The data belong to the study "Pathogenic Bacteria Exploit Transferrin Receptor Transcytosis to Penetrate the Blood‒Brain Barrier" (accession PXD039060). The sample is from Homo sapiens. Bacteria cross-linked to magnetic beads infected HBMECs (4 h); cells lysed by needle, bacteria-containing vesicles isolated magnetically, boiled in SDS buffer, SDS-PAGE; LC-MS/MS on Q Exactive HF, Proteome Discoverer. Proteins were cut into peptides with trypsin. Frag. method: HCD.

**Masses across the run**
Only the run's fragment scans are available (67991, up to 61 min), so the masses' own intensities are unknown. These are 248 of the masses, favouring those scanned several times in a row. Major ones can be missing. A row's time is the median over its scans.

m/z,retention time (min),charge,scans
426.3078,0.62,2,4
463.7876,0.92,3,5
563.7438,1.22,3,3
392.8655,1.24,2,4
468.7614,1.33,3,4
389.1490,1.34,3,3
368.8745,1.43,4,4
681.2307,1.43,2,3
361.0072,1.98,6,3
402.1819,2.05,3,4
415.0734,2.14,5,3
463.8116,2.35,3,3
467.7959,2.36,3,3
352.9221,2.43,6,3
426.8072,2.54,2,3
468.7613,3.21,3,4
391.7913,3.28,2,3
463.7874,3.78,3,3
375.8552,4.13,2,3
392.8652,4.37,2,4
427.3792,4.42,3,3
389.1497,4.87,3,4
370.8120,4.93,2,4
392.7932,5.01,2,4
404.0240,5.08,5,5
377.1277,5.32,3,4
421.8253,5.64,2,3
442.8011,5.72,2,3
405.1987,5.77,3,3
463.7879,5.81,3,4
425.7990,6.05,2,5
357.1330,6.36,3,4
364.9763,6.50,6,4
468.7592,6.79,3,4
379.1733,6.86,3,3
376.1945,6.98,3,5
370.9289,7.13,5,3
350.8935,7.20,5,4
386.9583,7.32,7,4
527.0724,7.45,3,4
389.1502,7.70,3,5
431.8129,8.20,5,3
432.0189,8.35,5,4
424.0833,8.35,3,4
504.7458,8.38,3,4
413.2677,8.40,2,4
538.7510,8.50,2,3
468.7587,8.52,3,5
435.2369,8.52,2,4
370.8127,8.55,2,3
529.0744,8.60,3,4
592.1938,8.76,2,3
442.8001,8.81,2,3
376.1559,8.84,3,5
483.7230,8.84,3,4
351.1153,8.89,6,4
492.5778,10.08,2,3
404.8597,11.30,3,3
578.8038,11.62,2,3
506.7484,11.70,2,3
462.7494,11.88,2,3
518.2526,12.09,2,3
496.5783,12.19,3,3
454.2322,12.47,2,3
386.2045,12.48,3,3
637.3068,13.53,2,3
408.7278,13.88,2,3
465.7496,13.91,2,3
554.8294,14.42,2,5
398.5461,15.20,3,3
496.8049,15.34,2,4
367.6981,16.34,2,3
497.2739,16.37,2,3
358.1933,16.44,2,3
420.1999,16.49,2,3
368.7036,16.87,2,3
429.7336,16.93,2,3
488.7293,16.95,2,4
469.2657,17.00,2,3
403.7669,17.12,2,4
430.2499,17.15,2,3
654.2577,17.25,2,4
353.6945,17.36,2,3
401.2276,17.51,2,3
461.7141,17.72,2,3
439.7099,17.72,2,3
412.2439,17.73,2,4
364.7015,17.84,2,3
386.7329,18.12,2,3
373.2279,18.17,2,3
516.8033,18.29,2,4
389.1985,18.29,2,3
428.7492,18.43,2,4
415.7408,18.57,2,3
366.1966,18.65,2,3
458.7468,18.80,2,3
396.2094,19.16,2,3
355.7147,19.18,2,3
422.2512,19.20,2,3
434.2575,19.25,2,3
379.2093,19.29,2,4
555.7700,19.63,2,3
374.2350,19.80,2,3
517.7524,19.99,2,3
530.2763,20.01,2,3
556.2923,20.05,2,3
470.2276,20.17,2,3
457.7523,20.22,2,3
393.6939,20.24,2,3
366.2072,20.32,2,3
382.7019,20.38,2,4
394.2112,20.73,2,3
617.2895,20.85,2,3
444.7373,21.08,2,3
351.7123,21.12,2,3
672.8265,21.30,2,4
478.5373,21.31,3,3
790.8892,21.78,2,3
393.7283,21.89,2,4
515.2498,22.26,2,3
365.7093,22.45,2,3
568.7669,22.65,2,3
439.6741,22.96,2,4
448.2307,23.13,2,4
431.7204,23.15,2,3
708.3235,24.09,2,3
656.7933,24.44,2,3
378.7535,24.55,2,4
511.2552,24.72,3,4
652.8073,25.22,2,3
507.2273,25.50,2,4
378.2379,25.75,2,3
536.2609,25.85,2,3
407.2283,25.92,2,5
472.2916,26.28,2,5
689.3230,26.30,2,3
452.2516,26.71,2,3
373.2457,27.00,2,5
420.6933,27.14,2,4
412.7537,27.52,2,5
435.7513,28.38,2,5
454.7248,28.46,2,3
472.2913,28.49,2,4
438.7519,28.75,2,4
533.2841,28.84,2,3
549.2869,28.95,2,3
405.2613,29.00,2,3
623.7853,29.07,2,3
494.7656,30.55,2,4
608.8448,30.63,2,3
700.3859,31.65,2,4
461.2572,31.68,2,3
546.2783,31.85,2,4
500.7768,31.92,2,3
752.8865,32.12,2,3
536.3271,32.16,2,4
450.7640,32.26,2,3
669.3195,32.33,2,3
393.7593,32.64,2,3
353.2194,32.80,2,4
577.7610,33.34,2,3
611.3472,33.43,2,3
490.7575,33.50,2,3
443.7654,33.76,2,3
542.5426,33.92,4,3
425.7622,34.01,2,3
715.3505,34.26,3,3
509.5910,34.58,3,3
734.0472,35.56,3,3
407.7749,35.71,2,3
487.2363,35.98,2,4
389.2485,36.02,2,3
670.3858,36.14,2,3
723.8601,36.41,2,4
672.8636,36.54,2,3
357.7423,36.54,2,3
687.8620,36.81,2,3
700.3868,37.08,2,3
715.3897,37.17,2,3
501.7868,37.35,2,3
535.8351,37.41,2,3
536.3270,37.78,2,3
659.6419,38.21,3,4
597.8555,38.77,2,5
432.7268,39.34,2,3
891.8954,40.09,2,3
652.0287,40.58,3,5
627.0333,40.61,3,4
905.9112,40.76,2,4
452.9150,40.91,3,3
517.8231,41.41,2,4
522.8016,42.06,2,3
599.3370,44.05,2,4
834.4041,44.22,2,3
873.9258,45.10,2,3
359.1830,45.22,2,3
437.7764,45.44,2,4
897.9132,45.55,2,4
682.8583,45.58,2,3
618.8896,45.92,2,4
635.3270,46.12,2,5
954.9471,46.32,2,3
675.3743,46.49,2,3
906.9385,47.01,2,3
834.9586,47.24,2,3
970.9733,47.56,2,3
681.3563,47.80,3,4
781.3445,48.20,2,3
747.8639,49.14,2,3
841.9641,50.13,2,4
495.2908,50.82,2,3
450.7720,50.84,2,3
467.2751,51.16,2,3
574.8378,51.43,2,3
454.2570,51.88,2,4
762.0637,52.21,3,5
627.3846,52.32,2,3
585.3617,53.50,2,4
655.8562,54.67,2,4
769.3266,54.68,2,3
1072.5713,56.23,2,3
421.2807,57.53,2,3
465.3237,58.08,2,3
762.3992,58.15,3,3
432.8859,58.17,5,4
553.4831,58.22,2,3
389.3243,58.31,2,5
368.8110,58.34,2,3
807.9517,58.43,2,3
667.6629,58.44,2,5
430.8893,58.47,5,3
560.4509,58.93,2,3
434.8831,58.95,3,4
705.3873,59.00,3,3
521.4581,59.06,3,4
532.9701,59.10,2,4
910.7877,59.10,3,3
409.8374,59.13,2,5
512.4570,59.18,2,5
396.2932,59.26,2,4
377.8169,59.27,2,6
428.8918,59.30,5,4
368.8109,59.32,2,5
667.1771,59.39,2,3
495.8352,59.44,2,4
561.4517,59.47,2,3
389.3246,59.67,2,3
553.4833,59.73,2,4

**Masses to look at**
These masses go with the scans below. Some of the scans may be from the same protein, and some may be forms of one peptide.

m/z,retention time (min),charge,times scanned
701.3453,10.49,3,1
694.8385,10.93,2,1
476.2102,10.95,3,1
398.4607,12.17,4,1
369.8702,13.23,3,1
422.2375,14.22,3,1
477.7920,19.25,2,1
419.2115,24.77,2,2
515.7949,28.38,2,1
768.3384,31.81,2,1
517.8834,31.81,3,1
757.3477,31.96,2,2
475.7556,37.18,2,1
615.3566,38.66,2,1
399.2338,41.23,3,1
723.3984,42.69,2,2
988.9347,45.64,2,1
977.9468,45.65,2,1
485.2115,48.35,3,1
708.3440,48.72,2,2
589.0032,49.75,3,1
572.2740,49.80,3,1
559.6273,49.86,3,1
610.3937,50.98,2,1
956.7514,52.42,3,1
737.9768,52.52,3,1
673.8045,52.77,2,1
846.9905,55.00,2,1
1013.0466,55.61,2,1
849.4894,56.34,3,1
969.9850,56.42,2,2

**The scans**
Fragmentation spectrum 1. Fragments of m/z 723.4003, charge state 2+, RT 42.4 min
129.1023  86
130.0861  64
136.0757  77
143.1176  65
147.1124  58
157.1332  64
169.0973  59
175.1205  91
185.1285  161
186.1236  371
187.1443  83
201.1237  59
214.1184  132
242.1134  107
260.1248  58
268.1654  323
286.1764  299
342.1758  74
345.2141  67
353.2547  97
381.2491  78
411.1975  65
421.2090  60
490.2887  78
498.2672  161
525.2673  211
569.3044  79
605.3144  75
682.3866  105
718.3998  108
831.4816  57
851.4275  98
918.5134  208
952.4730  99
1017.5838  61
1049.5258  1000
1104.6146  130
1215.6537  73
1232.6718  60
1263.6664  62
Peak labels:
y1: 147.11
y4: 490.29
y5: 605.31
y6: 718.40
y7: 831.48
y8: 918.51
y9: 1017.58
y10: 1104.61
y11: 1232.67
b2: 214.12
b3: 342.18
y1-H2O: 129.10
y1-NH3: 130.09
y11-NH3: 1215.65
b4-H2O: 411.20
a2: 186.12
Proposed sequence: NVQSVSIIDTELK (confidence 99%)
Source protein: Pachytene checkpoint protein 2 homolog (TRIP13, Q15645)

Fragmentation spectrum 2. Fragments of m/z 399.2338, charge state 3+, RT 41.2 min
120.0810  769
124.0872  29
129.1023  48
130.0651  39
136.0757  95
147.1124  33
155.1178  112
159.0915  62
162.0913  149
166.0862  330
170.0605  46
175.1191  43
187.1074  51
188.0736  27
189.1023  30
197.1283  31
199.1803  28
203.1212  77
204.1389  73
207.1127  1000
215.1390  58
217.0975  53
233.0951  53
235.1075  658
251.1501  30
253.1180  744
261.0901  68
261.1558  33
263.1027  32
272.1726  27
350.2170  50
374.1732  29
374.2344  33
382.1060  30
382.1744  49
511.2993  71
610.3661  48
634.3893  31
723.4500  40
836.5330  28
Peak labels:
y1: 147.11
y2: 261.16
y4: 511.30
y5: 610.37
y6: 723.45
y7: 836.53
y1-H2O: 129.10
a2: 203.12
Proposed sequence: VMELLVHLNK (confidence 90%)
Source protein: Proteasome adapter and scaffold protein ECM29 (ECPAS, Q5VYK3)

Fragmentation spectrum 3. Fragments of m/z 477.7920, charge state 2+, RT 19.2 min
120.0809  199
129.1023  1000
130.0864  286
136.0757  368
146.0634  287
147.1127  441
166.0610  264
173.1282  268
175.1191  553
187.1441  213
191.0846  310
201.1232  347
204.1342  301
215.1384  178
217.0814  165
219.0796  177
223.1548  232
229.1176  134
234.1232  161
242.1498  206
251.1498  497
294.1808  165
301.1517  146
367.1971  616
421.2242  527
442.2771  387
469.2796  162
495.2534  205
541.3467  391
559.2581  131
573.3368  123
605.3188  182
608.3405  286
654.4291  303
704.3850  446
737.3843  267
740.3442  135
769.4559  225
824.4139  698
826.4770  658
Peak labels:
y1: 147.11
y7: 769.46
y8: 826.48
y1-H2O: 129.10
y1-NH3: 130.09
prec-NH3 2+: 469.28
Proposed sequence: KGAPLNINK (confidence 75%)
Source protein: TBC1 domain family member 5 (TBC1D5, Q92609), if the peptide is right

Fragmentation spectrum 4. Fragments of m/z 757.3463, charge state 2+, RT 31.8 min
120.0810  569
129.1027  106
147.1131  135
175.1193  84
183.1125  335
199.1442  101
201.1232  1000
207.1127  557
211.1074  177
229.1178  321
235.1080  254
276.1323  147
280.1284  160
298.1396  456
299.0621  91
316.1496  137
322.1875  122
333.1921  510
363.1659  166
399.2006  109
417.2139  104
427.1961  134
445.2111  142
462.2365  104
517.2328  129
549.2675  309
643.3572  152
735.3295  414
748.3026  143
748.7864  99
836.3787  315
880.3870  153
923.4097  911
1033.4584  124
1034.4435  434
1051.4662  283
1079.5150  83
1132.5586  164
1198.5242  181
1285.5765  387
Peak labels:
y1: 147.11
y2: 333.19
y3: 462.24
y4: 549.27
y6: 735.33
y8: 923.41
y9: 1051.47
y10: 1198.52
y11: 1285.58
b2: 229.12
b3: 316.15
b8: 836.38
y1-H2O: 129.10
y9-H2O: 1033.46
y9-H2O 2+: 517.23
b2-H2O: 211.11
b3-H2O: 298.14
b4-H2O: 445.21
b10-H2O: 1034.44
a2: 201.12
internal SF-CO: 207.11
internal SF: 235.11
internal FQ: 276.13
internal SFQ: 363.17
imm(F): 120.08
Proposed sequence: EVSFQSTGESEWK (confidence 99%)
Source protein: Complement component 1 Q subcomponent-binding protein, mitochondrial (C1QBP, Q07021)

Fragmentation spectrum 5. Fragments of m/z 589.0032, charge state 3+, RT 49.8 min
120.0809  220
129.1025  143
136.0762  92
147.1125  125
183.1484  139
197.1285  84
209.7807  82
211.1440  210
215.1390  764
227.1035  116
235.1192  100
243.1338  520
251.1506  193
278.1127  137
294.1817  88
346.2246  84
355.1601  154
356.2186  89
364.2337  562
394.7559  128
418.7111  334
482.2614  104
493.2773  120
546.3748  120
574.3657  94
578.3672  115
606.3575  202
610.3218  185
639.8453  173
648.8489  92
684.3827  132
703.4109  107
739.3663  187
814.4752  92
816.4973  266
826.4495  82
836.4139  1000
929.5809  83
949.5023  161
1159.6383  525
Peak labels:
y1: 147.11
y2: 294.18
y4: 482.26
y5: 610.32
y6: 739.37
y7: 836.41
y7 2+: 418.71
y8: 949.50
y10: 1159.64
y11 2+: 648.85
y14 2+: 826.45
b2: 243.13
b3: 356.22
b5: 606.36
b6: 703.41
b7: 816.50
b8: 929.58
y1-H2O: 129.10
y11-H2O 2+: 639.85
a2: 215.14
a5: 578.37
internal PI-CO: 183.15
internal PI: 211.14
internal PE: 227.10
internal HP: 235.12
internal LH: 251.15
internal PEQ: 355.16
internal LLH: 364.23
internal ELLH: 493.28
imm(F): 120.08
Proposed sequence: LELLHPIIPEQSTFK (confidence 99%)
Source protein: Protein SGT1 homolog (SUGT1, Q9Y2Z0)

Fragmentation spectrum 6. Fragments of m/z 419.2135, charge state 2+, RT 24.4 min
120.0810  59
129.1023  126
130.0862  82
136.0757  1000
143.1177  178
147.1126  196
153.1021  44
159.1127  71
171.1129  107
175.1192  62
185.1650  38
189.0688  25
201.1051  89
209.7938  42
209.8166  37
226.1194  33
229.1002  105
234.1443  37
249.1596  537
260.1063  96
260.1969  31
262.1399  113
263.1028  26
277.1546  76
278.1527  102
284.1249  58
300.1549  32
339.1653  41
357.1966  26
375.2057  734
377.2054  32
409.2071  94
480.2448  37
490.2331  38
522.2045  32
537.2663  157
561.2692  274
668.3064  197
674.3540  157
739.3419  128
Peak labels:
y1: 147.11
y2: 278.15
y3: 375.21
y4: 490.23
y5: 561.27
y6: 674.35
b2: 277.15
y1-H2O: 129.10
y1-NH3: 130.09
y3-H2O: 357.20
a2: 249.16
internal PM-CO: 201.11
internal PM: 229.10
internal ADP: 284.12
internal LAD: 300.15
imm(Y): 136.08
Proposed sequence: YLADPMK (confidence 99%)
Source protein: Signal recognition particle 9 kDa protein (SRP9, P49458)

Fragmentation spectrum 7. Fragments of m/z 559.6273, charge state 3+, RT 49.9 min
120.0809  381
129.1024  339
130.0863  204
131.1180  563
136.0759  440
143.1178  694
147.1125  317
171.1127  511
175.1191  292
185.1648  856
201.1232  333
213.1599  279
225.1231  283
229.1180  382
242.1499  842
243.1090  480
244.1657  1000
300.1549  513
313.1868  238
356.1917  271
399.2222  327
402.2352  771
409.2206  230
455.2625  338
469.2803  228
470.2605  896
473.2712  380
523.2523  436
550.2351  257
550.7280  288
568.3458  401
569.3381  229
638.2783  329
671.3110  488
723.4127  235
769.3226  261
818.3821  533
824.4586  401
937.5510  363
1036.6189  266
Peak labels:
y1: 147.11
y2: 244.17
y4: 470.26
b2: 171.11
y1-H2O: 129.10
y1-NH3: 130.09
a2: 143.12
imm(Y): 136.08
Proposed sequence: GINTLVTYDMVPEPK (confidence 90%)
Source protein: Cytochrome c oxidase subunit 5A, mitochondrial (COX5A, P20674)
Probable co-eluting peptide: LQAVEVVITHLAPGTK (3+), giving b2 242.15, b3 313.19, y4 402.24, y5 473.27, y7 723.41, y8 824.46, y9 937.55, y10 1036.62

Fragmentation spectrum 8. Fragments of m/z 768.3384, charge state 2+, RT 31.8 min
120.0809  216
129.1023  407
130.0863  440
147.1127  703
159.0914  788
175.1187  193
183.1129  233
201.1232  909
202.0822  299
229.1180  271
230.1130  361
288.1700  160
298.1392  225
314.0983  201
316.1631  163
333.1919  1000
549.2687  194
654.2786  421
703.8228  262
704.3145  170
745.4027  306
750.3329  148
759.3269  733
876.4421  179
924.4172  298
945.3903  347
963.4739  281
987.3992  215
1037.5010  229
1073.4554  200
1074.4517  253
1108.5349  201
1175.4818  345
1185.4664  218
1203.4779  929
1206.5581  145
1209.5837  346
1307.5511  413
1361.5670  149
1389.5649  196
Compared with scan 4, the neutral mass is about 21.98 Da heavier. Shared peaks include that scan's b2, y1, y2 and y4. Moved by the same mass: scan 4's y8 to 945.39, y9 to 1073.46, y11 to 1307.55.
Peak labels:
y1: 147.11
y2: 333.19
y4: 549.27
y8: 945.39
y9: 1073.46
y11: 1307.55
y11 2+: 654.28
y12 2+: 703.82
b2: 229.12
b9: 987.40
b11: 1203.48
b12: 1389.56
y1-H2O: 129.10
y1-NH3: 130.09
y2-NH3: 316.16
b3-H2O: 298.14
b11-H2O: 1185.47
a2: 201.12
a11: 1175.48
a12: 1361.57
prec-H2O 2+: 759.33
imm(F): 120.08
imm(W): 159.09
y9 isotope: 1074.45
Proposed sequence: EVSFQSTGESEWK, carrying a sodium ion in place of a proton (+21.982 Da) at an undetermined site (confidence 90%)
Source protein: Complement component 1 Q subcomponent-binding protein, mitochondrial (C1QBP, Q07021)

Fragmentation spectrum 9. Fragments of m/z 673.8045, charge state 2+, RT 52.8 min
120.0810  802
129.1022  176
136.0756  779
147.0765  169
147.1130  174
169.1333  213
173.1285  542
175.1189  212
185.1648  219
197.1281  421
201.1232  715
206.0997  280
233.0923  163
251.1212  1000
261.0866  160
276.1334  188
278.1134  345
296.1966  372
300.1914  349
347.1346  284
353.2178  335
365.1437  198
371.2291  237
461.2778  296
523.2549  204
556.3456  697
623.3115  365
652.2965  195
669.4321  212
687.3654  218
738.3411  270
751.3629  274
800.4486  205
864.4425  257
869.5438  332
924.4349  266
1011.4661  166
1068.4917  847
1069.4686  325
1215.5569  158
Peak labels:
y1: 147.08
y7: 738.34
y9: 924.43
y10: 1011.47
y11: 1068.49
y12: 1215.56
a2: 251.12
imm(F): 120.08
Proposed sequence: MFGSSVDLGNLGQ with a sodium ion in place of a proton (+21.982 Da) (unlocalised) (confidence 90%)
Source protein: cAMP-dependent protein kinase type II-alpha regulatory subunit (PRKAR2A, P13861)

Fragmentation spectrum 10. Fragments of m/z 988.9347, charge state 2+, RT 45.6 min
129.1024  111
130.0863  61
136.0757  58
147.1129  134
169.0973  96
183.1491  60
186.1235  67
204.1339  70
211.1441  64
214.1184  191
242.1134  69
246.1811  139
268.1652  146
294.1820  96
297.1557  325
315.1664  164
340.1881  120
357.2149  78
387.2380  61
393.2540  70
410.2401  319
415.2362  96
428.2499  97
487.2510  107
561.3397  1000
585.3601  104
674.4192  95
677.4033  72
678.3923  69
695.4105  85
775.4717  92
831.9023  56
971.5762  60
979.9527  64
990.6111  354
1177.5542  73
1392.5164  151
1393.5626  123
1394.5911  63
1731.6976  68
Peak labels:
y1: 147.11
y2: 246.18
y5: 585.36
b13: 1392.52
b16: 1731.70
y1-H2O: 129.10
y1-NH3: 130.09
y3-H2O: 357.21
imm(Y): 136.08
Proposed sequence: AANDAGYFNDEMAPIEVK, carrying a sodium ion in place of a proton (+21.982 Da) at an undetermined site (confidence 40%)
Source protein: 3-ketoacyl-CoA thiolase, mitochondrial (ACAA2, P42765), if the peptide is right

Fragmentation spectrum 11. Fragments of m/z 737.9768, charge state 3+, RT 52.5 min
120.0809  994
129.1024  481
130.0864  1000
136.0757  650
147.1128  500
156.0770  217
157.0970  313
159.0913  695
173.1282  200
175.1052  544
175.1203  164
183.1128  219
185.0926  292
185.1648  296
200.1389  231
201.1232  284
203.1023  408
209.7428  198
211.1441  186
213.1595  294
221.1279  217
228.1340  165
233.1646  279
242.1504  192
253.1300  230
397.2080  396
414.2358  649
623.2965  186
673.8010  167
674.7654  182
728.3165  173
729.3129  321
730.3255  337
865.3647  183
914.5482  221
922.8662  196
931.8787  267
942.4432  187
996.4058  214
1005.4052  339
Peak labels:
y1: 147.11
y3: 397.21
y6: 728.32
y8: 942.44
y16 2+: 931.88
y17 2+: 1005.41
b2: 203.10
y1-H2O: 129.10
y1-NH3: 130.09
y15-H2O 2+: 865.36
y16-H2O 2+: 922.87
y17-H2O 2+: 996.41
b2-H2O: 185.09
a2: 175.11
internal LS-CO: 173.13
internal LS-H2O: 183.11
internal LS: 201.12
imm(F): 120.08
imm(Y): 136.08
Proposed sequence: TTFDEAMADLHTLSEDSYK, carrying a calcium ion in place of two protons (+37.947 Da) at an undetermined site (confidence 40%)
Source protein: 14-3-3 protein sigma (SFN, P31947), if the peptide is right

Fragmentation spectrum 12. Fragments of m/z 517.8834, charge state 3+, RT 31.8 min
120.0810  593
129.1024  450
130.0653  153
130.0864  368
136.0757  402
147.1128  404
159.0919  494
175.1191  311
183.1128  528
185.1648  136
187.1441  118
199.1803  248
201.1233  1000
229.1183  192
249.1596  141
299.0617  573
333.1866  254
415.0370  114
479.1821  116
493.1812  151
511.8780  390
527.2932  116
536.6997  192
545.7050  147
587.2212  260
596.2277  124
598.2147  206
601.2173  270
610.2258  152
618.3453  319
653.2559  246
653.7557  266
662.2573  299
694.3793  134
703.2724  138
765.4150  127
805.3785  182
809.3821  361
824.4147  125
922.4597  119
Peak labels: none made
Proposed sequence: no confident match

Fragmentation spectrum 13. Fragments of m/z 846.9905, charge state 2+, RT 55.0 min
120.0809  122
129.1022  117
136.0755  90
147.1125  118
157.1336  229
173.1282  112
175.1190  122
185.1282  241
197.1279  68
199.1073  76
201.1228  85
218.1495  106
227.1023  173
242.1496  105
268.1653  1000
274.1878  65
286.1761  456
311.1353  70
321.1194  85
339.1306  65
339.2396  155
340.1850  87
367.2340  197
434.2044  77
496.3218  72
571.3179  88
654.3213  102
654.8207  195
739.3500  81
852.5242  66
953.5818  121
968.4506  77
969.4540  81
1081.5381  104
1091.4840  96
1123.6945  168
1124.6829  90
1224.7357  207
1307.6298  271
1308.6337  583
Peak labels:
y1: 147.11
y4: 496.32
y8: 852.52
y9: 953.58
y11: 1123.69
y12: 1224.74
y1-H2O: 129.10
b4-NH3: 339.13
Proposed sequence: NGPSLTGLTTIAAHLVK (confidence 90%)
Source protein: Eukaryotic translation elongation factor 1 epsilon-1 (EEF1E1, O43324)

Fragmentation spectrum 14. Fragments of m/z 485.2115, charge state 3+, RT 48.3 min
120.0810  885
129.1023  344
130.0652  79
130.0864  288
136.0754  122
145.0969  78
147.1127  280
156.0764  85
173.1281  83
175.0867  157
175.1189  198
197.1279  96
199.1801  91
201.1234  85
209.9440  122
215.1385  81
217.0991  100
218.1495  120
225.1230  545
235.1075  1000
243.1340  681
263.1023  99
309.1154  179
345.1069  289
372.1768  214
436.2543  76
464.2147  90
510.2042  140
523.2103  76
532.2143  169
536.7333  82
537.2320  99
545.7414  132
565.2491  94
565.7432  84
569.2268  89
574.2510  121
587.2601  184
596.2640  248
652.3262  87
Peak labels:
y1: 147.11
y2: 218.15
y3 2+: 145.10
y4: 436.25
y6: 652.33
y10 2+: 545.74
y11 2+: 596.26
b2: 263.10
y1-H2O: 129.10
y1-NH3: 130.09
y2-NH3: 201.12
y10-H2O 2+: 536.73
y11-H2O 2+: 587.26
a2: 235.11
imm(F): 120.08
y10-H2O 2+ isotope: 537.23
Proposed sequence: DFTATDLSEFAAK with a calcium ion in place of two protons (+37.947 Da) (unlocalised) (confidence 90%)
Source protein: 3-ketoacyl-CoA thiolase, mitochondrial (ACAA2, P42765)

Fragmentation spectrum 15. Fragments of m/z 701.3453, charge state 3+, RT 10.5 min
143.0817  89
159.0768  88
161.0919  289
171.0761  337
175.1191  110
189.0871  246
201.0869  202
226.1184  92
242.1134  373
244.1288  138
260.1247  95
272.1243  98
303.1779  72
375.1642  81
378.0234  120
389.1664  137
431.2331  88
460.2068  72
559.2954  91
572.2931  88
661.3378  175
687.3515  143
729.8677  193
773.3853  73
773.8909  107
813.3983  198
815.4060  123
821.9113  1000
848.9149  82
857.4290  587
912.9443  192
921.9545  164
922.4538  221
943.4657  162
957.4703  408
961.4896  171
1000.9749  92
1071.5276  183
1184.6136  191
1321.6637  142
Peak labels:
y1: 175.12
y2: 303.18
y3: 431.23
y4: 559.30
y5: 687.35
y6: 815.41
y7: 943.47
y8: 1071.53
y9: 1184.61
y10: 1321.66
y10 2+: 661.34
y11 2+: 729.87
y12 2+: 773.39
y13 2+: 821.91
y14 2+: 857.43
y15 2+: 921.95
y16 2+: 957.47
y17 2+: 1000.97
b2: 189.09
b3: 260.12
b4: 389.17
b5: 460.21
y13-NH3 2+: 813.40
y14-NH3 2+: 848.91
y15-H2O 2+: 912.94
b2-H2O: 171.08
b3-H2O: 242.11
a2: 161.09
internal SA: 159.08
internal AE: 201.09
internal AEA: 272.12
internal PSHHL: 572.29
y12 2+ isotope: 773.89
y15 2+ isotope: 922.45
Proposed sequence: TSAEAPSHHLQQQQQQQR (confidence 99%)
Source protein: TBC1 domain family member 5 (TBC1D5, Q92609)

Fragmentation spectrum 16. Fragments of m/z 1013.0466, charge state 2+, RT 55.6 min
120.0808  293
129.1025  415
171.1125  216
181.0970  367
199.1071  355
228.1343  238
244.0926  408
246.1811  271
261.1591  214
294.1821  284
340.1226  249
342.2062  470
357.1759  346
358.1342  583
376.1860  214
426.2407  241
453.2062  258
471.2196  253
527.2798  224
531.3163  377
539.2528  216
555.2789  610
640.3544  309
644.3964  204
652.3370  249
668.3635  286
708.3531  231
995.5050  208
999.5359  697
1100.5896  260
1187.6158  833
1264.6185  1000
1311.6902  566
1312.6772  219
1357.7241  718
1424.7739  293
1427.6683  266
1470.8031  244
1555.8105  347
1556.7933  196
Peak labels:
y2: 246.18
y5: 531.32
y6: 644.40
y9: 999.54
y10: 1100.59
y11: 1187.62
y13: 1357.72
y14: 1470.80
b2: 199.11
b4: 426.24
b5: 555.28
b6: 668.36
b2-H2O: 181.10
b3-H2O: 294.18
b7-NH3: 708.35
a2: 171.11
a5: 527.28
internal LN: 228.13
internal NE: 244.09
internal LNE: 357.18
Proposed sequence: PTLNELGISTPEELGLDKV (confidence 99%)
Source protein: Cytochrome c oxidase subunit 5A, mitochondrial (COX5A, P20674)

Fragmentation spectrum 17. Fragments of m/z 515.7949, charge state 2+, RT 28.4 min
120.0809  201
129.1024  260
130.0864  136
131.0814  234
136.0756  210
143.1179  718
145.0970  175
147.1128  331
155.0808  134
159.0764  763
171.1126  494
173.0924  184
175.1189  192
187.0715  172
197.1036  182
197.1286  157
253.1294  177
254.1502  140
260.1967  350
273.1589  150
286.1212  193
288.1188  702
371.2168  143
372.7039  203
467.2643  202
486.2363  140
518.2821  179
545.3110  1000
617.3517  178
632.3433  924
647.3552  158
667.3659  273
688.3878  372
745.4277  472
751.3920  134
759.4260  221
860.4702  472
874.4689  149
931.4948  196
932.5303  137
Peak labels:
y1: 147.11
y2: 260.20
y5: 617.35
y6: 688.39
y7: 759.43
y8: 860.47
b2: 171.11
y1-H2O: 129.10
y1-NH3: 130.09
b3-H2O: 254.15
a2: 143.12
Proposed sequence: VATAADLELK (confidence 99%)
Source protein: Proteasome adapter and scaffold protein ECM29 (ECPAS, Q5VYK3)

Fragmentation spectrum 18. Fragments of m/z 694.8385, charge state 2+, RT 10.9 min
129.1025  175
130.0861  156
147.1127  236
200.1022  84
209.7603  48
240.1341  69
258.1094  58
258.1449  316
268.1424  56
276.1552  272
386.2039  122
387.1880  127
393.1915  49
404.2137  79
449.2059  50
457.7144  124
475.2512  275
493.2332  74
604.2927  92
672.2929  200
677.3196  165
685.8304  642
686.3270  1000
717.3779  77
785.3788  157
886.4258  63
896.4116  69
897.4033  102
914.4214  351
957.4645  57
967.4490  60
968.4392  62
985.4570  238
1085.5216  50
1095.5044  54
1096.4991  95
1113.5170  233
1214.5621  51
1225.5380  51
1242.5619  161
Peak labels:
y1: 147.11
y2: 276.16
y3: 404.21
y4: 475.25
y5: 604.29
y6: 717.38
b5: 672.29
b6: 785.38
b6 2+: 393.19
b7: 914.42
b7 2+: 457.71
b8: 985.46
b8 2+: 493.23
b9: 1113.52
b10: 1242.56
y1-H2O: 129.10
y1-NH3: 130.09
y2-H2O: 258.14
y3-H2O: 386.20
y3-NH3: 387.19
b2-NH3: 268.14
b7-H2O: 896.41
b7-NH3: 897.40
b7-NH3 2+: 449.21
b8-H2O: 967.45
b8-NH3: 968.44
b9-H2O: 1095.50
b9-NH3: 1096.50
b10-NH3: 1225.54
a7: 886.43
a8: 957.46
a9: 1085.52
a10: 1214.56
prec-H2O 2+: 685.83
prec-NH3 2+: 686.33
internal AQ: 200.10
internal QE: 258.11
Proposed sequence: QREEEIEAQEK (confidence 99%)
Source protein: DnaJ homolog subfamily C member 8 (DNAJC8, O75937)

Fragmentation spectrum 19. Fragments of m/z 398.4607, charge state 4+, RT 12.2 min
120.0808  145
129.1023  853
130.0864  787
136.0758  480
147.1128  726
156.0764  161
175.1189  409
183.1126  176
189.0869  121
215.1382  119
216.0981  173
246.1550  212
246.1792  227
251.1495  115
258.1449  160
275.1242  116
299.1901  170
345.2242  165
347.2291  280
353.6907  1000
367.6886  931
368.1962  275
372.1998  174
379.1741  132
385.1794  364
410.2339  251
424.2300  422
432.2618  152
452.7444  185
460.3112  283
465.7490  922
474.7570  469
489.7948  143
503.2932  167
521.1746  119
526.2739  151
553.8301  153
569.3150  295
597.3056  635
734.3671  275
Peak labels:
y1: 175.12
y2: 246.16
y3: 345.22
y5: 503.29
imm(Y): 136.08
Proposed sequence: YSQIHHPPQASVAR (confidence 90%)
Source protein: Erbin (ERBIN, Q96RT1)

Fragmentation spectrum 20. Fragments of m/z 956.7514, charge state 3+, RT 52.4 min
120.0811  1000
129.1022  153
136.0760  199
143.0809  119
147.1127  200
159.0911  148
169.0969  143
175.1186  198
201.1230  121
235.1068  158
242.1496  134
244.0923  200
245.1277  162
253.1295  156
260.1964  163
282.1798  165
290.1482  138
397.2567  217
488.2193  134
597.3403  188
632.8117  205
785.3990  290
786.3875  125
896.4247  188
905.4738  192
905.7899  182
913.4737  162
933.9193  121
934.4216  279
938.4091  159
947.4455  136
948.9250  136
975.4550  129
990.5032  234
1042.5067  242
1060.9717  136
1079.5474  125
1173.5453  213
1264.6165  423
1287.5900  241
Peak labels:
y1: 147.11
y2: 260.20
y3: 397.26
y5: 597.34
y7: 785.40
y8: 913.47
y9: 1042.51
y10: 1173.55
y11: 1287.59
y17 2+: 938.41
b2: 143.08
b3: 290.15
y1-H2O: 129.10
y8-NH3: 896.42
b5-H2O: 488.22
internal FS: 235.11
internal GAL: 242.15
internal DGA: 244.09
imm(F): 120.08
Proposed sequence: AAFSEDGALMDGGMDLNMEQGMAEHLK (confidence 90%)
Source protein: Transmembrane protein 208 (TMEM208, Q9BTX3)

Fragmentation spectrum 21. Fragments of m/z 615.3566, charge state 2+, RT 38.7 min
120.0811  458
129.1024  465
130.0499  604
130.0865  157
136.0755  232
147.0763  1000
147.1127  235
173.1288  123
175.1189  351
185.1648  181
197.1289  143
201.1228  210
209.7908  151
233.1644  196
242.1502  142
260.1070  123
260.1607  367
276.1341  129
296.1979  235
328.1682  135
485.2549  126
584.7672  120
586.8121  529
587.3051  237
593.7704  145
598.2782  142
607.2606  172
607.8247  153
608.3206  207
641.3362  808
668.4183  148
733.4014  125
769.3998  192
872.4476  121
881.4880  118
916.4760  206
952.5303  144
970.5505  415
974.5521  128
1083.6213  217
Peak labels:
y1: 147.08
y2: 260.16
b6: 668.42
b10: 970.55
b11: 1083.62
y1-NH3: 130.05
y2-H2O: 242.15
b9-H2O: 881.49
b10-H2O: 952.53
internal PMV: 328.17
Proposed sequence: KPMVVLGSSALQ (confidence 65%)
Source protein: NADH-ubiquinone oxidoreductase 75 kDa subunit, mitochondrial (NDUFS1, P28331), if the peptide is right

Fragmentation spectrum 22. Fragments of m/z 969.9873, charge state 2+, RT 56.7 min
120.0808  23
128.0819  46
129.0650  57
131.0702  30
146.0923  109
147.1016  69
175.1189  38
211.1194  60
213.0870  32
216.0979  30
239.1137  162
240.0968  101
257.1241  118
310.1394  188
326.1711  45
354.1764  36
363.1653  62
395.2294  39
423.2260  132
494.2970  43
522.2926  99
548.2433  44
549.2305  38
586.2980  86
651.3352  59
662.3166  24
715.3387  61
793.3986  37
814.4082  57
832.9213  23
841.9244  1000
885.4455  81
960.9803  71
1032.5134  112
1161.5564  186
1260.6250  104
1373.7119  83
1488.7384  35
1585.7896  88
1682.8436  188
Peak labels:
y1: 175.12
y4: 586.30
y5: 715.34
y6: 814.41
y7: 885.45
y8: 1032.51
y9: 1161.56
y10: 1260.63
y11: 1373.71
y12: 1488.74
y13: 1585.79
y13 2+: 793.40
y14: 1682.84
y14 2+: 841.92
b2: 257.12
b3: 354.18
y14-H2O 2+: 832.92
b2-H2O: 239.11
b2-NH3: 240.10
b5-H2O: 548.24
b5-NH3: 549.23
b6-NH3: 662.32
prec-H2O 2+: 960.98
internal PD: 213.09
internal PPD: 310.14
internal PDL: 326.17
internal PPDL: 423.23
internal PPDLV: 522.29
internal PPDLVE: 651.34
imm(F): 120.08
Proposed sequence: QQPPDLVEFAVEYFTR (confidence 99%)
Source protein: cAMP-dependent protein kinase type II-alpha regulatory subunit (PRKAR2A, P13861)

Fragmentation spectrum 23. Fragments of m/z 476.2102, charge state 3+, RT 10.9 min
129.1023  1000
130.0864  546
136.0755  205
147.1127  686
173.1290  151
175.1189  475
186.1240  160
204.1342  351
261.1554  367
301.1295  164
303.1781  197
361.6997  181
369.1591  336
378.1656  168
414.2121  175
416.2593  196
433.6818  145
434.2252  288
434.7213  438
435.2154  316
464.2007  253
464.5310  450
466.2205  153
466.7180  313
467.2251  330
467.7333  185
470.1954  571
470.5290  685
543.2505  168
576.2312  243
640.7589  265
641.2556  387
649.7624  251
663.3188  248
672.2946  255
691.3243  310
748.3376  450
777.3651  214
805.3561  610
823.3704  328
Peak labels:
y1: 147.11
y6 2+: 378.17
b3: 414.21
b4: 543.25
b5: 672.29
b9 2+: 576.23
b10 2+: 640.76
y1-H2O: 129.10
y1-NH3: 130.09
y6-H2O 2+: 369.16
y7-H2O 2+: 433.68
y10-NH3 2+: 641.26
prec-NH3 3+: 470.53
Proposed sequence: QREEEIEAQEK with a calcium ion in place of two protons (+37.947 Da) (unlocalised) (confidence 90%)
Source protein: DnaJ homolog subfamily C member 8 (DNAJC8, O75937)

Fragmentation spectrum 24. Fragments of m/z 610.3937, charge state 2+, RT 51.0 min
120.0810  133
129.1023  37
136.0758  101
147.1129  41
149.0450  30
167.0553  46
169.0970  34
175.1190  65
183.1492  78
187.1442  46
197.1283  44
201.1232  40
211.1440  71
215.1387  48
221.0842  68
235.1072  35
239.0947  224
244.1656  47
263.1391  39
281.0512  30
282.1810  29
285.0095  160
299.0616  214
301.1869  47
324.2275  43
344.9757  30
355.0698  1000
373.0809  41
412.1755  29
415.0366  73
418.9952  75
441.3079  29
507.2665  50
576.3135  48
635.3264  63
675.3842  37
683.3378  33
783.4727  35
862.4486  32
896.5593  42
Peak labels:
y1: 147.11
y3: 301.19
y7: 783.47
y8: 896.56
b2: 211.14
b3: 324.23
y1-H2O: 129.10
a2: 183.15
Proposed sequence: IPILLIQQPGK (confidence 90%)
Source protein: Ribonucleases P/MRP protein subunit POP1 (POP1, Q99575)

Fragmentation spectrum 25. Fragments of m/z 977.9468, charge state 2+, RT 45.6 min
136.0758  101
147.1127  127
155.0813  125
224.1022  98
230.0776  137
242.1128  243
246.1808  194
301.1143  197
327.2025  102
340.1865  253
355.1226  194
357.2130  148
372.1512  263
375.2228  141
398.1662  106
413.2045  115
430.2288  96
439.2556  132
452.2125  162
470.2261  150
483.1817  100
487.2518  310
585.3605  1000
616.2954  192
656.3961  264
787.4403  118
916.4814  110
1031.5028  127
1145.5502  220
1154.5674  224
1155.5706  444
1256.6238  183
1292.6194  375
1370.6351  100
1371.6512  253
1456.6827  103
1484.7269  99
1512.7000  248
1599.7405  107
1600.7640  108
Peak labels:
y1: 147.11
y2: 246.18
y3: 375.22
y5: 585.36
y6: 656.40
y7: 787.44
y8: 916.48
y9: 1031.50
y10: 1145.55
y11: 1292.62
y13: 1512.70
b4: 372.15
y3-H2O: 357.21
b4-NH3: 355.12
b6-NH3: 483.18
internal ND: 230.08
internal AND: 301.11
internal PIE: 340.19
internal PIEV: 439.26
imm(Y): 136.08
Proposed sequence: AANDAGYFNDEMAPIEVK (confidence 99%)
Source protein: 3-ketoacyl-CoA thiolase, mitochondrial (ACAA2, P42765)

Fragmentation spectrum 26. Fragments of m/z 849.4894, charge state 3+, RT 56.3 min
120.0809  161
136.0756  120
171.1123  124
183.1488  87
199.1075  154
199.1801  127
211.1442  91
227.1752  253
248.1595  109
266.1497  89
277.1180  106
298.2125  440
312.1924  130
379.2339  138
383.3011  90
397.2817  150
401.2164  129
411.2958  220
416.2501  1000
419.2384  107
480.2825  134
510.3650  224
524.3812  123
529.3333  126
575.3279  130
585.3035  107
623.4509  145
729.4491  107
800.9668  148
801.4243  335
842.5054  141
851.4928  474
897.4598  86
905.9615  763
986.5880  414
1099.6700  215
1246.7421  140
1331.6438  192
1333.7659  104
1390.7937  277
Peak labels:
y12: 1331.64
y17 2+: 905.96
b2: 227.18
b3: 298.21
b4: 411.30
b5: 524.38
b6: 623.45
a2: 199.18
a4: 383.30
internal PPA: 266.15
internal ITP: 312.19
internal IPPA: 379.23
internal ALLV: 397.28
internal PPAIT: 480.28
imm(F): 120.08
Proposed sequence: LLALLVIPPAITPGTDQLGMFTHK (confidence 90%)
Source protein: Chitinase domain-containing protein 1 (CHID1, Q9BWS9)

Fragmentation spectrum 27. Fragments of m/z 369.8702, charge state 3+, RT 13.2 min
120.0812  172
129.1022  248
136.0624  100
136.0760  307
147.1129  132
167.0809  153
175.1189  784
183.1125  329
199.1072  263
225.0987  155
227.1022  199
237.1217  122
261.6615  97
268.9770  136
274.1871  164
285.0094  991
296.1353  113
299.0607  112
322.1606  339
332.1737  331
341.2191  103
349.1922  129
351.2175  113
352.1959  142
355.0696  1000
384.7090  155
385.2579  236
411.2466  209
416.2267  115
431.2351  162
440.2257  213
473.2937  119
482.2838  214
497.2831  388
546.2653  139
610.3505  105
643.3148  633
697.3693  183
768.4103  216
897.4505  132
Peak labels:
y1: 175.12
y2: 274.19
y3: 411.25
y4: 482.28
y6: 697.37
y6 2+: 349.19
y7: 768.41
y7 2+: 384.71
y8: 897.45
y9 3+: 332.17
y8-H2O 2+: 440.23
Proposed sequence: LPEASQAHVR (confidence 99%)
Source protein: Tonsoku-like protein (TONSL, Q96HA7)

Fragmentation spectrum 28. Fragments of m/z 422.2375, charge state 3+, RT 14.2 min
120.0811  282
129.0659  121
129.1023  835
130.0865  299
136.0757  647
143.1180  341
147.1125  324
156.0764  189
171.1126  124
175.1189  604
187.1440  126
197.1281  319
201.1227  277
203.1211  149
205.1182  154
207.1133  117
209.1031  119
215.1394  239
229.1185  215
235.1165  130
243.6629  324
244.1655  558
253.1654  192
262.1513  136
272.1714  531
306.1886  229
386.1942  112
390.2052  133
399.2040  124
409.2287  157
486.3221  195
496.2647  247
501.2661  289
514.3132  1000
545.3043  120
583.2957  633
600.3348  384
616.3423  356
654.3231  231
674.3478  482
Peak labels:
y1: 175.12
y2: 272.17
y3: 409.23
y3 2+: 205.12
y4: 496.26
y5: 583.30
y6: 654.32
b4: 514.31
b5 2+: 306.19
b2-NH3: 253.17
a4: 486.32
imm(F): 120.08
Proposed sequence: LRPFPASSHPR (confidence 99%)
Source protein: Calmodulin-regulated spectrin-associated protein 1 (CAMSAP1, Q5T5Y3)

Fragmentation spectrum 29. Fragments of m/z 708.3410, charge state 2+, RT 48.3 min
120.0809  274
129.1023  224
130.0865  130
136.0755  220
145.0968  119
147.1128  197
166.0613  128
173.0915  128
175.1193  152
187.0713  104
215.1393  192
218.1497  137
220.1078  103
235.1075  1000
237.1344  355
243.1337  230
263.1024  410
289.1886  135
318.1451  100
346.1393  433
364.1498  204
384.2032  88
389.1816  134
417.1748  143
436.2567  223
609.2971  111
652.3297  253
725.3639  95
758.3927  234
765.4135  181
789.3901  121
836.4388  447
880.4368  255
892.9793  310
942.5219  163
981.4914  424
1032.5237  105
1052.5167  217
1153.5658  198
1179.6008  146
Relative to scan 14, this peptide measures about 37.95 Da lighter. Recurring here: scan 14's b2, y1, y2, y4 and y6.
Peak labels:
y1: 147.11
y2: 218.15
y3: 289.19
y4: 436.26
y6: 652.33
y7: 765.41
y8: 880.44
y9: 981.49
y10: 1052.52
y11: 1153.57
b2: 263.10
b3: 364.15
y1-H2O: 129.10
y1-NH3: 130.09
b3-H2O: 346.14
b4-H2O: 417.17
a2: 235.11
internal TA-CO: 145.10
internal TA: 173.09
imm(F): 120.08
Proposed sequence: DFTATDLSEFAAK (confidence 99%)
Source protein: 3-ketoacyl-CoA thiolase, mitochondrial (ACAA2, P42765)

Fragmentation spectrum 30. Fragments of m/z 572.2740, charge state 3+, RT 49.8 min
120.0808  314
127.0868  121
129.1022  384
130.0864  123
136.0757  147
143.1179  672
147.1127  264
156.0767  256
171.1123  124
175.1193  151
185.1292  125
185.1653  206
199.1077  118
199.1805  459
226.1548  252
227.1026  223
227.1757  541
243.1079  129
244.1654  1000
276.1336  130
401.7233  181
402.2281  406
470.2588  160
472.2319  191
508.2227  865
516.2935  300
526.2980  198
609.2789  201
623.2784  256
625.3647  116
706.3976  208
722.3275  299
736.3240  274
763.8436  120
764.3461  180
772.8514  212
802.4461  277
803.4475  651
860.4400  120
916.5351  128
Peak labels:
y1: 147.11
y2: 244.17
y4: 470.26
y13 2+: 772.85
b2: 171.11
y1-H2O: 129.10
y1-NH3: 130.09
y2-H2O: 226.15
y13-H2O 2+: 763.84
a2: 143.12
imm(Y): 136.08
y13-H2O 2+ isotope: 764.35
Proposed sequence: GINTLVTYDMVPEPK with a calcium ion in place of two protons (+37.947 Da) (unlocalised) (confidence 40%)
Source protein: Cytochrome c oxidase subunit 5A, mitochondrial (COX5A, P20674), if the peptide is right

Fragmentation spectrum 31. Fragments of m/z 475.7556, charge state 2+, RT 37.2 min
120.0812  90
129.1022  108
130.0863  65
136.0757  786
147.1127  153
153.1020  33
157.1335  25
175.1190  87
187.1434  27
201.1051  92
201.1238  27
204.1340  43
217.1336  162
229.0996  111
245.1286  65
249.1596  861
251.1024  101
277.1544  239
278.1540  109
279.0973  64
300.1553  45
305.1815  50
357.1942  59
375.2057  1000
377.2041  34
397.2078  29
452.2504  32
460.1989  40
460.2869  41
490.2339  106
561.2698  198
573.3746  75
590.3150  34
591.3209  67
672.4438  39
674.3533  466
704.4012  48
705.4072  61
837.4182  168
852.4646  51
Compared with scan 6, the neutral mass is about 113.08 Da heavier. Shared peaks include scan 6's y1, y2, y3, y4, y5 and y6.
Peak labels:
y1: 147.11
y2: 278.15
y3: 375.21
y4: 490.23
y5: 561.27
y6: 674.35
y7: 837.42
b2: 277.15
y1-H2O: 129.10
y1-NH3: 130.09
y3-H2O: 357.19
a2: 249.16
internal PM-CO: 201.11
internal PM: 229.10
internal LAD: 300.16
internal LADP: 397.21
imm(Y): 136.08
Proposed sequence: LYLADPMK (confidence 99%)
Source protein: Signal recognition particle 9 kDa protein (SRP9, P49458)

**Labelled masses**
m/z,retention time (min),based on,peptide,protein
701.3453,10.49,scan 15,TSAEAPSHHLQQQQQQQR,TBC1D5
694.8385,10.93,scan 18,QREEEIEAQEK,DNAJC8
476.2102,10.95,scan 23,QREEEIEAQEK with a calcium ion in place of two protons (+37.947 Da) (unlocalised),DNAJC8
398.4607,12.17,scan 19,YSQIHHPPQASVAR,ERBIN
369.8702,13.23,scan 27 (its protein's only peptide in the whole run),LPEASQAHVR,TONSL (rests on one peptide)
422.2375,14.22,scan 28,LRPFPASSHPR,CAMSAP1
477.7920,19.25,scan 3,KGAPLNINK (uncertain),"TBC1D5, if the peptide is right"
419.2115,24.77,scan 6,YLADPMK,SRP9
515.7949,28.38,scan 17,VATAADLELK,ECPAS
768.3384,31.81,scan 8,EVSFQSTGESEWK + a sodium ion in place of a proton (+21.982 Da) (site open),C1QBP
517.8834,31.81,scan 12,unassigned,-
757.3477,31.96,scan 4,EVSFQSTGESEWK,C1QBP
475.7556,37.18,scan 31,LYLADPMK,SRP9
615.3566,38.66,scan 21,KPMVVLGSSALQ (uncertain),"NDUFS1, if the peptide is right"
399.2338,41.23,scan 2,VMELLVHLNK,ECPAS
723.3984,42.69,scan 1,NVQSVSIIDTELK,TRIP13
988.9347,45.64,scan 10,AANDAGYFNDEMAPIEVK + a sodium ion in place of a proton (+21.982 Da) (site open) (only a guess),"ACAA2, if the peptide is right"
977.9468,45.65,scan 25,AANDAGYFNDEMAPIEVK,ACAA2
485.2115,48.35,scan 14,"DFTATDLSEFAAK and a calcium ion in place of two protons (+37.947 Da), position not fixed by the fragments",ACAA2
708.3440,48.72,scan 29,DFTATDLSEFAAK,ACAA2
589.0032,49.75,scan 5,LELLHPIIPEQSTFK,SUGT1
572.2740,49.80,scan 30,GINTLVTYDMVPEPK with a calcium ion in place of two protons (+37.947 Da); the site is not settled (only a guess),"COX5A, if the peptide is right"
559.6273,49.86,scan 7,GINTLVTYDMVPEPK,COX5A
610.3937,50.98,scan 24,IPILLIQQPGK,POP1
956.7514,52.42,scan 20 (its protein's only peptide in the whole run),AAFSEDGALMDGGMDLNMEQGMAEHLK,TMEM208 (rests on one peptide)
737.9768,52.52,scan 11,"TTFDEAMADLHTLSEDSYK and a calcium ion in place of two protons (+37.947 Da), position not fixed by the fragments (only a guess)","SFN, if the peptide is right"
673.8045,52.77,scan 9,MFGSSVDLGNLGQ + a sodium ion in place of a proton (+21.982 Da) (site open),PRKAR2A
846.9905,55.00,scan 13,NGPSLTGLTTIAAHLVK,EEF1E1
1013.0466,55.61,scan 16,PTLNELGISTPEELGLDKV,COX5A
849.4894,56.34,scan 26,LLALLVIPPAITPGTDQLGMFTHK,CHID1
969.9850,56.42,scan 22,QQPPDLVEFAVEYFTR,PRKAR2A

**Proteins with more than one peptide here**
- Scans 2 and 17: 2 peptides of Proteasome adapter and scaffold protein ECM29 (ECPAS, Q5VYK3). These scans cover residues 58-67 and 276-285 of its 1845 residues.
- Scans 6 and 31: 2 peptides of Signal recognition particle 9 kDa protein (SRP9, P49458). These scans cover residues 17-24 of its 86 residues.
- Scans 7 and 16: 2 peptides of Cytochrome c oxidase subunit 5A, mitochondrial (COX5A, P20674). These scans cover residues 73-87 and 132-150 of its 150 residues. Scan 30 may belong here too.
- Scans 9 and 22: 2 peptides of cAMP-dependent protein kinase type II-alpha regulatory subunit (PRKAR2A, P13861). These scans cover residues 24-39 and 392-404 of its 404 residues.
- Scans 14, 25 and 29: 2 peptides of 3-ketoacyl-CoA thiolase, mitochondrial (ACAA2, P42765). These scans cover residues 26-38 and 192-209 of its 397 residues. Scan 10 may belong here too.